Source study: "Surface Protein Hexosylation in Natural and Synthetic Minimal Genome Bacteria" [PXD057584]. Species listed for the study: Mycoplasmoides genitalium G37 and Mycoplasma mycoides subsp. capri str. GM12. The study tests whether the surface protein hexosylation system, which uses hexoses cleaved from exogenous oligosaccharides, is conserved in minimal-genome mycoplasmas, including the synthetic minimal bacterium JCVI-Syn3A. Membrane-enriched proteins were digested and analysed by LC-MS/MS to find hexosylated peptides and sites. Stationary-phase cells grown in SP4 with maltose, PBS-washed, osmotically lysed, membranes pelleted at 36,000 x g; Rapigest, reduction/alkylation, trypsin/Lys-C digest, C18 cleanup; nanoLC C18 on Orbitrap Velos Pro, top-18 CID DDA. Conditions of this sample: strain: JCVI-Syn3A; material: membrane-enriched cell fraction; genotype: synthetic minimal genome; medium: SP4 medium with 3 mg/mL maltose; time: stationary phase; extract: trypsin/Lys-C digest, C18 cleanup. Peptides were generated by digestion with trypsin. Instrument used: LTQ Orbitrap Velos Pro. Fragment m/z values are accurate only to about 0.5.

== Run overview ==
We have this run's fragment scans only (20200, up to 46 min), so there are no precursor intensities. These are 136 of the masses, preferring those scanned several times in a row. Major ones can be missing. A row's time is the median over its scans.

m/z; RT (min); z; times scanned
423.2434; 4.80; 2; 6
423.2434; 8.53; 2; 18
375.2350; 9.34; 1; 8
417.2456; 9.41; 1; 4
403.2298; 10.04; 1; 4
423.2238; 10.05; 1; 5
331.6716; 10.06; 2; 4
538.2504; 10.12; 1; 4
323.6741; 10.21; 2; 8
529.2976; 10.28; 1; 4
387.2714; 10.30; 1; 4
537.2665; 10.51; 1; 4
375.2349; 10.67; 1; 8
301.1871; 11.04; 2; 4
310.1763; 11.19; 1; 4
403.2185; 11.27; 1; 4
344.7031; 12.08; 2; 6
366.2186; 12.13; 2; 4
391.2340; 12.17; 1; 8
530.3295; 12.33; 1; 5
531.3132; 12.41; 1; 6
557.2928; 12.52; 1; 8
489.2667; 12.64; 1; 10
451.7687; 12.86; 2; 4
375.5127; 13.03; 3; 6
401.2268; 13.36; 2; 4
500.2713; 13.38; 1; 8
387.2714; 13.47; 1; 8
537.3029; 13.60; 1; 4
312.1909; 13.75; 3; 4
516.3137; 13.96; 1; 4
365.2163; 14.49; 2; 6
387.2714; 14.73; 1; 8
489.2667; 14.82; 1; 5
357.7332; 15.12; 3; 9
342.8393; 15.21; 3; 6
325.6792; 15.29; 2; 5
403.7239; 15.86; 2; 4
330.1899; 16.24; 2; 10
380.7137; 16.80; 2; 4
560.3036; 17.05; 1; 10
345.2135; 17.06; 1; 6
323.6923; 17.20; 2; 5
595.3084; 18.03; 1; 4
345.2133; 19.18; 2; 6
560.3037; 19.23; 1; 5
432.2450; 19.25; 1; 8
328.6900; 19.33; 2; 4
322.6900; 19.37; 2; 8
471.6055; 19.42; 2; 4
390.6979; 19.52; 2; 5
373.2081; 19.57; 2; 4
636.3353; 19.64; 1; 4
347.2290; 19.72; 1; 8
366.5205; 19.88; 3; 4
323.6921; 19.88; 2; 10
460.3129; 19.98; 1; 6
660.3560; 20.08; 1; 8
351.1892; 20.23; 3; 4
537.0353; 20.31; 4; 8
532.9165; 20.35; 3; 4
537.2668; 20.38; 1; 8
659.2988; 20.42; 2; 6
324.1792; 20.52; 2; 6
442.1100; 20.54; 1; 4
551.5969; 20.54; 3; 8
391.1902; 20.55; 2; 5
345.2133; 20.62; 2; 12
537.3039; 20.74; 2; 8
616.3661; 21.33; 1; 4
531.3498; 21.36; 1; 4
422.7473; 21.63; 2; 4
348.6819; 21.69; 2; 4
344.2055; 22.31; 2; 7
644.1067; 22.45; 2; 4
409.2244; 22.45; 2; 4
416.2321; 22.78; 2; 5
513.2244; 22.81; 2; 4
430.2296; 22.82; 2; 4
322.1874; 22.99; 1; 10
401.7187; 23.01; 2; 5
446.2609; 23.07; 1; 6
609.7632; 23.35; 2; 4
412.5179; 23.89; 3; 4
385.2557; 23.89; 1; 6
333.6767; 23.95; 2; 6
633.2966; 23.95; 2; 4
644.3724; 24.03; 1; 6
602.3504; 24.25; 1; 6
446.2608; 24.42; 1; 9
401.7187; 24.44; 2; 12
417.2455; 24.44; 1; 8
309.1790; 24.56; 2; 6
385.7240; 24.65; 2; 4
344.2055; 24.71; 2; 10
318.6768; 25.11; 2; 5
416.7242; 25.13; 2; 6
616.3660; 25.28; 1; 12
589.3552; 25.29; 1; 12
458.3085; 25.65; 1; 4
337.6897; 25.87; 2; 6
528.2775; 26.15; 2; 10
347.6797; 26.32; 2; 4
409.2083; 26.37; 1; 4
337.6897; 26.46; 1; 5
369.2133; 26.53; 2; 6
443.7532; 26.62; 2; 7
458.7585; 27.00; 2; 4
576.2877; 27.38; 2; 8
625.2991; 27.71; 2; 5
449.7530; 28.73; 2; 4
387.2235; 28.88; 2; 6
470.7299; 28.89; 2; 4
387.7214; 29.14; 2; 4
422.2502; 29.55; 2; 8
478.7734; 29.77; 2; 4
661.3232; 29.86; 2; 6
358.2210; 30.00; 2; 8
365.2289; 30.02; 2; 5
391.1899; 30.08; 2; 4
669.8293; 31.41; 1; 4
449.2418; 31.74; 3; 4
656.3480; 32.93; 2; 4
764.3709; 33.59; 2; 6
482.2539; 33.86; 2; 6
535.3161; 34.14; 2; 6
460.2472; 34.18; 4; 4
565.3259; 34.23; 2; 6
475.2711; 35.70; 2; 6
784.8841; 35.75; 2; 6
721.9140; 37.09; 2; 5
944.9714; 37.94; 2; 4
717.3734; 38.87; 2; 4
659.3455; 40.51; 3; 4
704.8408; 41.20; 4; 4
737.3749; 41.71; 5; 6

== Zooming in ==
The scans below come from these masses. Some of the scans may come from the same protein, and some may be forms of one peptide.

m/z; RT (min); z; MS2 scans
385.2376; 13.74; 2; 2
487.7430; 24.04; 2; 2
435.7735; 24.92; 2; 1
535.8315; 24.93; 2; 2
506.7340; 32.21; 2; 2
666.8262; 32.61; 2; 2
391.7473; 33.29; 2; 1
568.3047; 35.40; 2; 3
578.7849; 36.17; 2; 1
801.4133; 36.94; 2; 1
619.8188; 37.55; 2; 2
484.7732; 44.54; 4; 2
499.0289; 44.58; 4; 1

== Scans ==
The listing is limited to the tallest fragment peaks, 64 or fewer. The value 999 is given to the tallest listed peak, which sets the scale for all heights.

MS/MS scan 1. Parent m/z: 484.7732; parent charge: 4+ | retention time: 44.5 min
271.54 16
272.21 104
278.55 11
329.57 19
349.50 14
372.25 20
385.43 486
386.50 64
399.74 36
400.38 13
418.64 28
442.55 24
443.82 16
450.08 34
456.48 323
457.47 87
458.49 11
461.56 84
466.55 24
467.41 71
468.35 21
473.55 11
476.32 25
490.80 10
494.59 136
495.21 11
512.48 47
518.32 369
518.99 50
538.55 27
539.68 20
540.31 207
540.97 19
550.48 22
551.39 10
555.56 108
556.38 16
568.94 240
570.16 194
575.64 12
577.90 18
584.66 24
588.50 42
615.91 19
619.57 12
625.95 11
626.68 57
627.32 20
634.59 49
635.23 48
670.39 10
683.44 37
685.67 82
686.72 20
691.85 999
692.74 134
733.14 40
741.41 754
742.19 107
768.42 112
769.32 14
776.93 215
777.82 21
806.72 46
Matched peaks: 272.21 y2 | 385.43 y3 | 386.50 y3 M+1 | 456.48 y4 | 494.59 b12+++ | 518.32 b13+++ | 555.56 y5 | 556.38 y5 M+1 | 568.94 b9-H2O++ | 626.68 y11++ | 634.59 b10++ | 691.85 b11++
Candidate: KMYDFLDKLINVALPR
Probability correct: 99%

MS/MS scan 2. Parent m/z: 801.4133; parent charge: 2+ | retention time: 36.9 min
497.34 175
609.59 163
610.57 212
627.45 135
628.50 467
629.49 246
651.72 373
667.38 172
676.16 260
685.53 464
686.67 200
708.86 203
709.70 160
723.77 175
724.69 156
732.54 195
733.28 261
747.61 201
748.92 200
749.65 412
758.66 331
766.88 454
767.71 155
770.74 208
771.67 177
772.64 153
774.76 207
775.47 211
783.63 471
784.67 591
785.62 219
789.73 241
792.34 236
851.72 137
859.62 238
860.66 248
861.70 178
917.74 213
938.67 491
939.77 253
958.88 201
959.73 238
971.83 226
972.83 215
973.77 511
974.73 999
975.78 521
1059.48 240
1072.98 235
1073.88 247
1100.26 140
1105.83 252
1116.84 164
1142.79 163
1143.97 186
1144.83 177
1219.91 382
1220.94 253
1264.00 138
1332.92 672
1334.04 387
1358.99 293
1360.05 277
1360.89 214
Matched peaks: 610.57 b5-H2O or y12++ | 628.50 b5 | 629.49 b5 M+1 | 685.53 b6 | 686.67 b6 M+1 | 747.61 y7 | 917.74 y9 | 974.73 y10 | 975.78 y10 M+1 | 1105.83 y11 | 1142.79 b11 | 1219.91 y12 | 1220.94 y12 M+1 | 1332.92 y13 | 1334.04 y13 M+1 | 1358.99 b13 | 1360.05 b13 M+1
Candidate: [Carbamidomethyl]-IVINMGIGDATTDPK
Probability correct: 45%

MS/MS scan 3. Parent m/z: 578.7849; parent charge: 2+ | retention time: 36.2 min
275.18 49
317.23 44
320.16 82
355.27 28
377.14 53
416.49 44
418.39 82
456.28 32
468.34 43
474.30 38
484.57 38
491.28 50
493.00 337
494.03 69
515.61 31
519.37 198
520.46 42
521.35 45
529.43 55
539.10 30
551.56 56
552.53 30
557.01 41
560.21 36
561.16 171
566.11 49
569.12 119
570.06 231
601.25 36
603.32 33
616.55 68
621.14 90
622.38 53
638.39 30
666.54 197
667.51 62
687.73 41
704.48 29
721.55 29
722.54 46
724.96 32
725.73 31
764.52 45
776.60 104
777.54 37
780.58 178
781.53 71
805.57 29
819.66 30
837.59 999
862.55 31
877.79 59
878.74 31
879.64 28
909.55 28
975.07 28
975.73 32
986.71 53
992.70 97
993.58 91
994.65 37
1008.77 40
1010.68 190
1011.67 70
Matched peaks: 317.23 y3 | 320.16 b3 | 377.14 b4 | 418.39 y4 | 474.30 b5-NH3 | 491.28 b5 | 493.00 y9++ | 519.37 y5 | 520.46 y5 M+1 | 570.06 precursor-H2O++ | 638.39 b6 | 666.54 y6 | 667.51 y6 M+1 | 721.55 b7-H2O | 780.58 y7 | 781.53 y7 M+1 | 819.66 y8-H2O | 837.59 y8 | 992.70 b10-H2O | 1010.68 b10 | 1011.67 b10 M+1
Candidate: DGFGNFTTGIK
Probability correct: 99%

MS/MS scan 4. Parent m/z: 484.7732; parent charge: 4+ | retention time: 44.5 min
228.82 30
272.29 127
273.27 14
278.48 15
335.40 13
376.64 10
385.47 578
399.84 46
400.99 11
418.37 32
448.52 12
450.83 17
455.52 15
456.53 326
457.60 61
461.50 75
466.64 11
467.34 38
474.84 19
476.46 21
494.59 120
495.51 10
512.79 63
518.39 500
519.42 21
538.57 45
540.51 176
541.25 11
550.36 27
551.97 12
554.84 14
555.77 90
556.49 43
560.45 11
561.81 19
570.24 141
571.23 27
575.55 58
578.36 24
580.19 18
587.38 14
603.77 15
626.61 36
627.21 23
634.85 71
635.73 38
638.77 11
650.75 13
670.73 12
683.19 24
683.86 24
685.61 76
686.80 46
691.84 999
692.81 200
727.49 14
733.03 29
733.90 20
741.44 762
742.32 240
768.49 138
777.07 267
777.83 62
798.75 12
The same precursor as scan 1 and at about the same time. Shared peaks include that scan's b11++, b12+++, b13+++, y2, y3, y4, y5 and y11++.
Matched peaks: 272.29 y2 | 385.47 y3 | 456.53 y4 | 494.59 b12+++ | 518.39 b13+++ | 555.77 y5 | 570.24 y10++ | 626.61 y11++ | 685.61 b5 | 691.84 b11++
Candidate: KMYDFLDKLINVALPR
Probability correct: 98%

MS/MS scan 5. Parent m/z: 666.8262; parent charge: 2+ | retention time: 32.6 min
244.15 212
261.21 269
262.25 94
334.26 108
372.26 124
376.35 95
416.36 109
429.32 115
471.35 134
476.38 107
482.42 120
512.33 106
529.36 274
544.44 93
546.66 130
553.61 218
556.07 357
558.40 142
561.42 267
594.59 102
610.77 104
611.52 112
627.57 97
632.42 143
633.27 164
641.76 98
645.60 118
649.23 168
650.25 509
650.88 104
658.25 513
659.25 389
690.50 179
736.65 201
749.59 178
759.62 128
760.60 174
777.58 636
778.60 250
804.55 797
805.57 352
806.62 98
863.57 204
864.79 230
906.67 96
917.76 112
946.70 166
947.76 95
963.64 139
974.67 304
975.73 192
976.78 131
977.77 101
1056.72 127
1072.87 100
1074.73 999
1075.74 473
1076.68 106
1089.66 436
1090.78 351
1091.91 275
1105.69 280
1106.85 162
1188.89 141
Matched peaks: 416.36 b4 | 512.33 b5-NH3 | 529.36 b5 | 544.44 y5-NH3 or y11-H2O++ | 553.61 y11++ | 561.42 y5 | 632.42 y6 | 658.25 precursor-H2O++ | 804.55 y8 | 805.57 y8 M+1 | 917.76 y9 | 974.67 y10 | 975.73 y10 M+1 | 1089.66 b11 | 1090.78 b11 M+1 | 1105.69 y11 | 1106.85 y11 M+1
Candidate: INMGIGDATTDPK
Probability correct: 99%

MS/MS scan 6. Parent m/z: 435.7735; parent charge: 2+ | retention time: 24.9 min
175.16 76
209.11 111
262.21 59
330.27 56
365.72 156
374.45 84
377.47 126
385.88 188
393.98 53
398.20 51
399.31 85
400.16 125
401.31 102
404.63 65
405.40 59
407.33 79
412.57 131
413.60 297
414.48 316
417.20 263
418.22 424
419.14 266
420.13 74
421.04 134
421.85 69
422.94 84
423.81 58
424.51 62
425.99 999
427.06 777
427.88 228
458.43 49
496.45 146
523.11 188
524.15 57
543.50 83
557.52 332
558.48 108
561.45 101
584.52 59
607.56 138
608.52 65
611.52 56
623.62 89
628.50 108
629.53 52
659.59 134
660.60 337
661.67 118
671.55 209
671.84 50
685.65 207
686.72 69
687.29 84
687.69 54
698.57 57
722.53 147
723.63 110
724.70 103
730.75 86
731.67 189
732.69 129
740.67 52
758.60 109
Matched peaks: 330.27 y3-NH3 | 407.33 y7++ | 557.52 y5 | 558.48 y5 M+1 | 685.65 y6 | 686.72 y6 M+1
Candidate: GQKPIVTK
Probability correct: 80%

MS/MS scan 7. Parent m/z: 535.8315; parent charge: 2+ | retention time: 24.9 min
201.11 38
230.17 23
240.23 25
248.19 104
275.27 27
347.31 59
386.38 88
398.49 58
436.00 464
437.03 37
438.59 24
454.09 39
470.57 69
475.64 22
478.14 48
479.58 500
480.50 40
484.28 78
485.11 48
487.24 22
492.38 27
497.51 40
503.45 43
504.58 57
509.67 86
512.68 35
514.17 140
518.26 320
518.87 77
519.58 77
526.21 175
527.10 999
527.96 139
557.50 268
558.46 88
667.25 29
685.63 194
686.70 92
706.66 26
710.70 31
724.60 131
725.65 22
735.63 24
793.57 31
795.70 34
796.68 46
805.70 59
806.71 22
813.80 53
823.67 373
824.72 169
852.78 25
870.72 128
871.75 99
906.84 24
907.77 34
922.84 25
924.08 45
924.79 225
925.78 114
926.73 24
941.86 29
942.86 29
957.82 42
Matched peaks: 240.23 b3-H2O | 248.19 y2 | 347.31 y3 | 386.38 b4 | 436.00 y8++ | 479.58 y9++ | 497.51 b5-NH3 | 527.10 precursor-H2O++ | 557.50 y5 | 558.46 y5 M+1 | 685.63 y6 | 686.70 y6 M+1 | 706.66 b7-H2O | 724.60 b7 | 725.65 b7 M+1 | 796.68 y7-NH3 | 805.70 b8-H2O | 823.67 b8 | 824.72 b8 M+1 | 852.78 y8-H2O | 870.72 y8 | 907.77 b9-NH3 | 924.79 b9 | 925.78 b9 M+1 | 957.82 y9
Candidate: LSGQKPIVTK
Probability correct: 99%

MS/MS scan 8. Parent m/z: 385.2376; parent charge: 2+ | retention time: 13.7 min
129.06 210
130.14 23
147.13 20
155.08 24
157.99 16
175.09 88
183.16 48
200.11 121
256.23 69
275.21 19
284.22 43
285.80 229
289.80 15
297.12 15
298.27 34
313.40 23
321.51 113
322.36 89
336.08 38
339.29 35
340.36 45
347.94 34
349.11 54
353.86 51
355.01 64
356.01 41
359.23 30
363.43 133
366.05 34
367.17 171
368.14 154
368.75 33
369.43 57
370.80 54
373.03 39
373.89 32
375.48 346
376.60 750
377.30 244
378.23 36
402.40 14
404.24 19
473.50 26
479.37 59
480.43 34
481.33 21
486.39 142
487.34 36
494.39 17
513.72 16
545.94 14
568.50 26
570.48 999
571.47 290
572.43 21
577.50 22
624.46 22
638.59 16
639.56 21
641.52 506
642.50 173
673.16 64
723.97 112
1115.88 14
Matched peaks: 175.09 y1 | 183.16 b2-NH3 | 200.11 b2 | 285.80 y5++ | 321.51 y6++ | 376.60 precursor-H2O++ | 570.48 y5 | 571.47 y5 M+1 | 577.50 b6-H2O | 624.46 y6-NH3 | 641.52 y6 | 642.50 y6 M+1
Candidate: KAPALNR
Probability correct: 99%

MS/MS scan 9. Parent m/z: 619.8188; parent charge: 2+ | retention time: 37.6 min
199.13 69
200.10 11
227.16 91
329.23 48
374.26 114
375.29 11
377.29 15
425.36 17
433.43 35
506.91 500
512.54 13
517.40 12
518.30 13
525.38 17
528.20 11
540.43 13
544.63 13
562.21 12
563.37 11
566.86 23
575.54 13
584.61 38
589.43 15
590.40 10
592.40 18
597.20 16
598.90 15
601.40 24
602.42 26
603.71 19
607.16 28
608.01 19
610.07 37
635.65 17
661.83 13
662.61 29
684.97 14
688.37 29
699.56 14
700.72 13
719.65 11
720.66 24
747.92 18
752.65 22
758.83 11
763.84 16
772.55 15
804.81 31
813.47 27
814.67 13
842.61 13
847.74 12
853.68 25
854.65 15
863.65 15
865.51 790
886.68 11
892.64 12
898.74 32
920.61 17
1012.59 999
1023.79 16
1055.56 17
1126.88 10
Matched peaks: 199.13 a2 | 227.16 b2 | 374.26 b3 | 375.29 b3 M+1 | 433.43 y7++ | 506.91 y8++ | 865.51 y7 | 1012.59 y8
Candidate: IIFPEVDYDK
Probability correct: 98%

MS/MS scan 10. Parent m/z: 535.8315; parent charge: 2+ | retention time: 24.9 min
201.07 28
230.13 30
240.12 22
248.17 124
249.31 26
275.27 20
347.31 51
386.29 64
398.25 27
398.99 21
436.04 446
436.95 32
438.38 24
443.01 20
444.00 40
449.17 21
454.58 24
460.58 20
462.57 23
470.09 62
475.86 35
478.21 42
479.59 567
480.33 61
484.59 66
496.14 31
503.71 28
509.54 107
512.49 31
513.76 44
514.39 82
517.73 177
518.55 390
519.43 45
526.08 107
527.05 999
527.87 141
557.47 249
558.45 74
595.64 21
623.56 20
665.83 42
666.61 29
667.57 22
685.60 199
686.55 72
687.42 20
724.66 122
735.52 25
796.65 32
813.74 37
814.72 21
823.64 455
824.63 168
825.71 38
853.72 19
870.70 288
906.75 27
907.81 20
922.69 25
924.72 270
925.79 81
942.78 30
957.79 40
Same precursor as scan 7 and at about the same time. Recurring here: that scan's b9, y2, y3, y5, y6, y8, y8++ and y9++.
Matched peaks: 248.17 y2 | 347.31 y3 | 386.29 b4 | 436.04 y8++ | 479.59 y9++ | 514.39 b5 | 527.05 precursor-H2O++ | 557.47 y5 | 558.45 y5 M+1 | 685.60 y6 | 686.55 y6 M+1 | 724.66 b7 | 796.65 y7-NH3 | 823.64 b8 | 824.63 b8 M+1 | 853.72 y8-NH3 | 870.70 y8 | 924.72 b9 | 925.79 b9 M+1
Candidate: LSGQKPIVTK
Probability correct: 99%

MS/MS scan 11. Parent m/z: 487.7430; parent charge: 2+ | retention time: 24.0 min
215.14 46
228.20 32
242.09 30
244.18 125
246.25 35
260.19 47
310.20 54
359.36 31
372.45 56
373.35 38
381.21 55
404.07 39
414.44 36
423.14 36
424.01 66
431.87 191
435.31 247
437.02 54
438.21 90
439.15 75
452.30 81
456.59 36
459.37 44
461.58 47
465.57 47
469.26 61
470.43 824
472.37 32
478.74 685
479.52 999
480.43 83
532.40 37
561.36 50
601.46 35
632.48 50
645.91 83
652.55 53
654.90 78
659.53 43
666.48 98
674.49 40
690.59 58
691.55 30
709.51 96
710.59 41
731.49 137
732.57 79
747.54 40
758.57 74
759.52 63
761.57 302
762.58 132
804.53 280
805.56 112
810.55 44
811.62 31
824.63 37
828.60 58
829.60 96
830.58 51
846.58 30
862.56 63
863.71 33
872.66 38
Compared with scan 5, this peptide measures about 358.17 Da lighter. Recurring here: that scan's y5, y6 and y8. Shifted by that mass: scan 5's b11 to 731.49 (b8 here), y11 to 747.54 (y7 here).
Matched peaks: 228.20 b3 | 244.18 y2 | 359.36 y3 | 414.44 b5 | 478.74 precursor-H2O++ | 561.36 y5 | 632.48 y6 | 731.49 b8 | 732.57 b8 M+1 | 747.54 y7 | 804.53 y8 | 805.56 y8 M+1 | 810.55 b9-H2O | 828.60 b9
Candidate: GIGDATTDPK
Probability correct: 99%

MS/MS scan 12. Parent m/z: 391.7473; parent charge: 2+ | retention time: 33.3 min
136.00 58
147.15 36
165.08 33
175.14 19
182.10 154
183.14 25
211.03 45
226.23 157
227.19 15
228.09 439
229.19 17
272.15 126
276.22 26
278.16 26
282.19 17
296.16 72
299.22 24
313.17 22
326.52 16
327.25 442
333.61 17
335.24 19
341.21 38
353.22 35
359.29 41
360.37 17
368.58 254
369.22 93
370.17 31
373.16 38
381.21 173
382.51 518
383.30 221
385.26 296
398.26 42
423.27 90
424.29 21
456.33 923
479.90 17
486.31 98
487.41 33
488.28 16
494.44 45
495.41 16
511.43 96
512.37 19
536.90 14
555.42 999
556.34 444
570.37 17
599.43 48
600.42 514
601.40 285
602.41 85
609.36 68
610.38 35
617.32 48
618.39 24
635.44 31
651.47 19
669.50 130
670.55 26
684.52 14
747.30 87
Compared with scan 1, the neutral mass is about 1153.58 Da lighter. Recurring here: scan 1's y2, y3, y4 and y5.
Matched peaks: 175.14 y1 | 228.09 b2 | 272.15 y2 | 299.22 a3 | 327.25 b3 | 381.21 b4-NH3 | 382.51 precursor-H2O++ | 385.26 y3 | 398.26 b4 | 456.33 y4 | 511.43 b5 | 512.37 b5 M+1 | 555.42 y5 | 556.34 y5 M+1 | 669.50 y6 | 670.55 y6 M+1
Candidate: INVALPR
Probability correct: 99%

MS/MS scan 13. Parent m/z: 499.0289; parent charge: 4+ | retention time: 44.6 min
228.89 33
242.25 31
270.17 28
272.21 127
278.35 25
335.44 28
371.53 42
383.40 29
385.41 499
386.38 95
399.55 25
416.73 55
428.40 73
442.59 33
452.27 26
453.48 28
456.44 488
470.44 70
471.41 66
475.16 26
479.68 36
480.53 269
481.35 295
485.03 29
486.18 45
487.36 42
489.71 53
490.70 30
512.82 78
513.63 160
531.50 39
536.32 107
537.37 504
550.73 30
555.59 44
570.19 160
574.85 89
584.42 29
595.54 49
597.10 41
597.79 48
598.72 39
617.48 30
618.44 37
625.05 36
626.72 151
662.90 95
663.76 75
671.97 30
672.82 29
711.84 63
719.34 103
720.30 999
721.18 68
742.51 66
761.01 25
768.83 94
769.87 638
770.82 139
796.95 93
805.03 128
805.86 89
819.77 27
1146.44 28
Matched peaks: 272.21 y2 | 385.41 y3 | 386.38 y3 M+1 | 452.27 a3 | 456.44 y4 | 480.53 b3 or b11+++ | 513.63 b12+++ | 537.37 b13+++ or y5-H2O | 555.59 y5 | 570.19 y10++ | 574.85 b14+++ | 595.54 b4 | 626.72 y11++ | 662.90 b10++ | 720.30 b11++ | 742.51 b5 | 769.87 b12++ | 805.03 b13++
Candidate: [Carbamidomethyl]-KMYDFLDKLINVALPR
Probability correct: 40%
Not ruled out: KMYD[Carbamidomethyl]FLDKLINVALPR, probability 15%; KM[Carbamidomethyl]YDFLDKLINVALPR, probability 5%; K[Carbamidomethyl]MYDFLDKLINVALPR, probability 5%
Positional isomers that this scan does not fully resolve.

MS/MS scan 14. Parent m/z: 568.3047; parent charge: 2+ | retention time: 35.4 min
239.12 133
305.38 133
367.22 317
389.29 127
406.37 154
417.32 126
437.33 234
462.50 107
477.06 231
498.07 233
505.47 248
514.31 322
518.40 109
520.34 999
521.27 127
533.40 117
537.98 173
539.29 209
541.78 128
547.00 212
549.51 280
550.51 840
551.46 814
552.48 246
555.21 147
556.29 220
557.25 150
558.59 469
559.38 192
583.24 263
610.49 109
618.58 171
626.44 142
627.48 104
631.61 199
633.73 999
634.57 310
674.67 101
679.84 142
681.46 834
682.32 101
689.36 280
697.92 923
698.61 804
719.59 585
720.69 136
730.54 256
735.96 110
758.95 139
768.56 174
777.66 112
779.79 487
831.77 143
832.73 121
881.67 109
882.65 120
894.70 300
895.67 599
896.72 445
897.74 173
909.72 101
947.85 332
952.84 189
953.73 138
Matched peaks: 305.38 y3 | 389.29 a4 or y4-NH3 | 406.37 y4 | 417.32 b4 | 505.47 y5 | 518.40 b5 | 618.58 y6 | 631.61 b6 | 719.59 y7 | 720.69 y7 M+1 | 730.54 b7 | 947.85 y9
Candidate: GMDITIVTSAK
Probability correct: 85%

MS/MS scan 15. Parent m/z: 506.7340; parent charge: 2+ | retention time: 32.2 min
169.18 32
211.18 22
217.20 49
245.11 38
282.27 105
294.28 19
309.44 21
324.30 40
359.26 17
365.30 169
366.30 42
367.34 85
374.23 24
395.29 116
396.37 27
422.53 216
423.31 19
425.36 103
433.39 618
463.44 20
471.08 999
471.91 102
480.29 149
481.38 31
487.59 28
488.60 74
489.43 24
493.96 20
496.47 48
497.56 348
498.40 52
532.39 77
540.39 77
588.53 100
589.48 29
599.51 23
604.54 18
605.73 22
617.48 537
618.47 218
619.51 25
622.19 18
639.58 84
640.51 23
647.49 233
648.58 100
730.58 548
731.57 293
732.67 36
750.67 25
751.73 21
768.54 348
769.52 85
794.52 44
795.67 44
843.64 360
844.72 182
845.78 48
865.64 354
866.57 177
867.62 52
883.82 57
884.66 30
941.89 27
Matched peaks: 374.23 b3 | 425.36 y3 | 433.39 y7++ | 497.56 precursor-H2O++ | 540.39 y4 | 588.53 b5 | 589.48 b5 M+1 | 639.58 y5 | 640.51 y5 M+1 | 768.54 y6 | 769.52 y6 M+1 | 865.64 y7 | 866.57 b7 | 867.62 b7 M+1
Candidate: FPEVDYDK
Probability correct: 99%

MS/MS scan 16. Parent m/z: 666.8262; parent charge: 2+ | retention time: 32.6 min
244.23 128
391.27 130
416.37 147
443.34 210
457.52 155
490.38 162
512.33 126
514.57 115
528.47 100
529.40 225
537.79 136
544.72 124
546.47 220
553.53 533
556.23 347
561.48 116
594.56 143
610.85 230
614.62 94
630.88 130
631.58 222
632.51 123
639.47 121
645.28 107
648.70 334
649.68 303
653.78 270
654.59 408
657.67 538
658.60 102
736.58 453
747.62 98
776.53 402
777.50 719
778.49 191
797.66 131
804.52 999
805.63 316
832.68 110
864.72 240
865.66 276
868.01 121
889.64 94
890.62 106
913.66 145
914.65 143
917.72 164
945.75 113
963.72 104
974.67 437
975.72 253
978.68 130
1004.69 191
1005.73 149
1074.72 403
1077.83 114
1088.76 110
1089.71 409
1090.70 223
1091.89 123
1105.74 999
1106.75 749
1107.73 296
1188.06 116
The same precursor as scan 5 and at about the same time. The peaks in common include that scan's b11, y5, y6, y8, y9, y10, y11 and y11++.
Matched peaks: 244.23 y2 | 416.37 b4 | 443.34 y4-NH3 | 512.33 b5-NH3 | 529.40 b5 | 553.53 y11++ | 561.48 y5 | 632.51 y6 | 657.67 precursor-H2O++ | 747.62 y7 | 804.52 y8 | 805.63 y8 M+1 | 917.72 y9 | 974.67 y10 | 975.72 y10 M+1 | 1089.71 b11 | 1090.70 b11 M+1 | 1105.74 y11 | 1106.75 y11 M+1
Candidate: INMGIGDATTDPK
Probability correct: 99%

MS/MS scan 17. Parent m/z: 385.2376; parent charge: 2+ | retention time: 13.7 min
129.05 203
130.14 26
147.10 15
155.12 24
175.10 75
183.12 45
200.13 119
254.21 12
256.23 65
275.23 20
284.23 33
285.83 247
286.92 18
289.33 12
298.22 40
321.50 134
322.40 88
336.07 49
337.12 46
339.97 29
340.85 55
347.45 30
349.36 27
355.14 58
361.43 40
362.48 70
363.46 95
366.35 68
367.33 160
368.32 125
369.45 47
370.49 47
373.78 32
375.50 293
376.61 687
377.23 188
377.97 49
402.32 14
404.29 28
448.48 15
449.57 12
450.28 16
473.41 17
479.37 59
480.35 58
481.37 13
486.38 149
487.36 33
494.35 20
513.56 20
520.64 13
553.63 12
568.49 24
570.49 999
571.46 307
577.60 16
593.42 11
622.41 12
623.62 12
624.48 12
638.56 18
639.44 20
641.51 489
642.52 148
Same precursor as scan 8 and at about the same time. Recurring here: scan 8's b2, y1, y5, y5++, y6 and y6++.
Matched peaks: 175.10 y1 | 183.12 b2-NH3 | 200.13 b2 | 285.83 y5++ | 321.50 y6++ | 376.61 precursor-H2O++ | 570.49 y5 | 571.46 y5 M+1 | 641.51 y6 | 642.52 y6 M+1
Candidate: KAPALNR
Probability correct: 99%

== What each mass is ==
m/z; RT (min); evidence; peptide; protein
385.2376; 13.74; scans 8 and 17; KAPALNR; rpsL
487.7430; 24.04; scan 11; GIGDATTDPK; rplE
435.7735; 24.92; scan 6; GQKPIVTK (uncertain); rplE, if the peptide is right
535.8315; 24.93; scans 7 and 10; LSGQKPIVTK; rplE
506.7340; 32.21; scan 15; FPEVDYDK; rplE
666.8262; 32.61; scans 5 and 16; INMGIGDATTDPK; rplE
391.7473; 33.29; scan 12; INVALPR; rplE
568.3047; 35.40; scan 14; GMDITIVTSAK; rplE
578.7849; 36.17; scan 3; DGFGNFTTGIK; rplE
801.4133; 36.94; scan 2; [Carbamidomethyl]-IVINMGIGDATTDPK (only a guess); rplE, if the peptide is right
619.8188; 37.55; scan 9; IIFPEVDYDK; rplE
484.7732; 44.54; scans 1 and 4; KMYDFLDKLINVALPR; rplE
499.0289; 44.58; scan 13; [Carbamidomethyl]-KMYDFLDKLINVALPR (only a guess); rplE, if the peptide is right

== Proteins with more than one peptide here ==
- Scans 1, 3, 4, 5, 7, 9, 10, 11, 12, 14, 15 and 16: 9 peptides of Large ribosomal subunit protein uL5 (rplE, Q6MSN8, Mycoplasma mycoides). These scans cover residues 37-49, 61-70, 96-111, 124-134, 137-146 and 152-162 of its 180 residues. Scans 2, 6 and 13 may belong here too.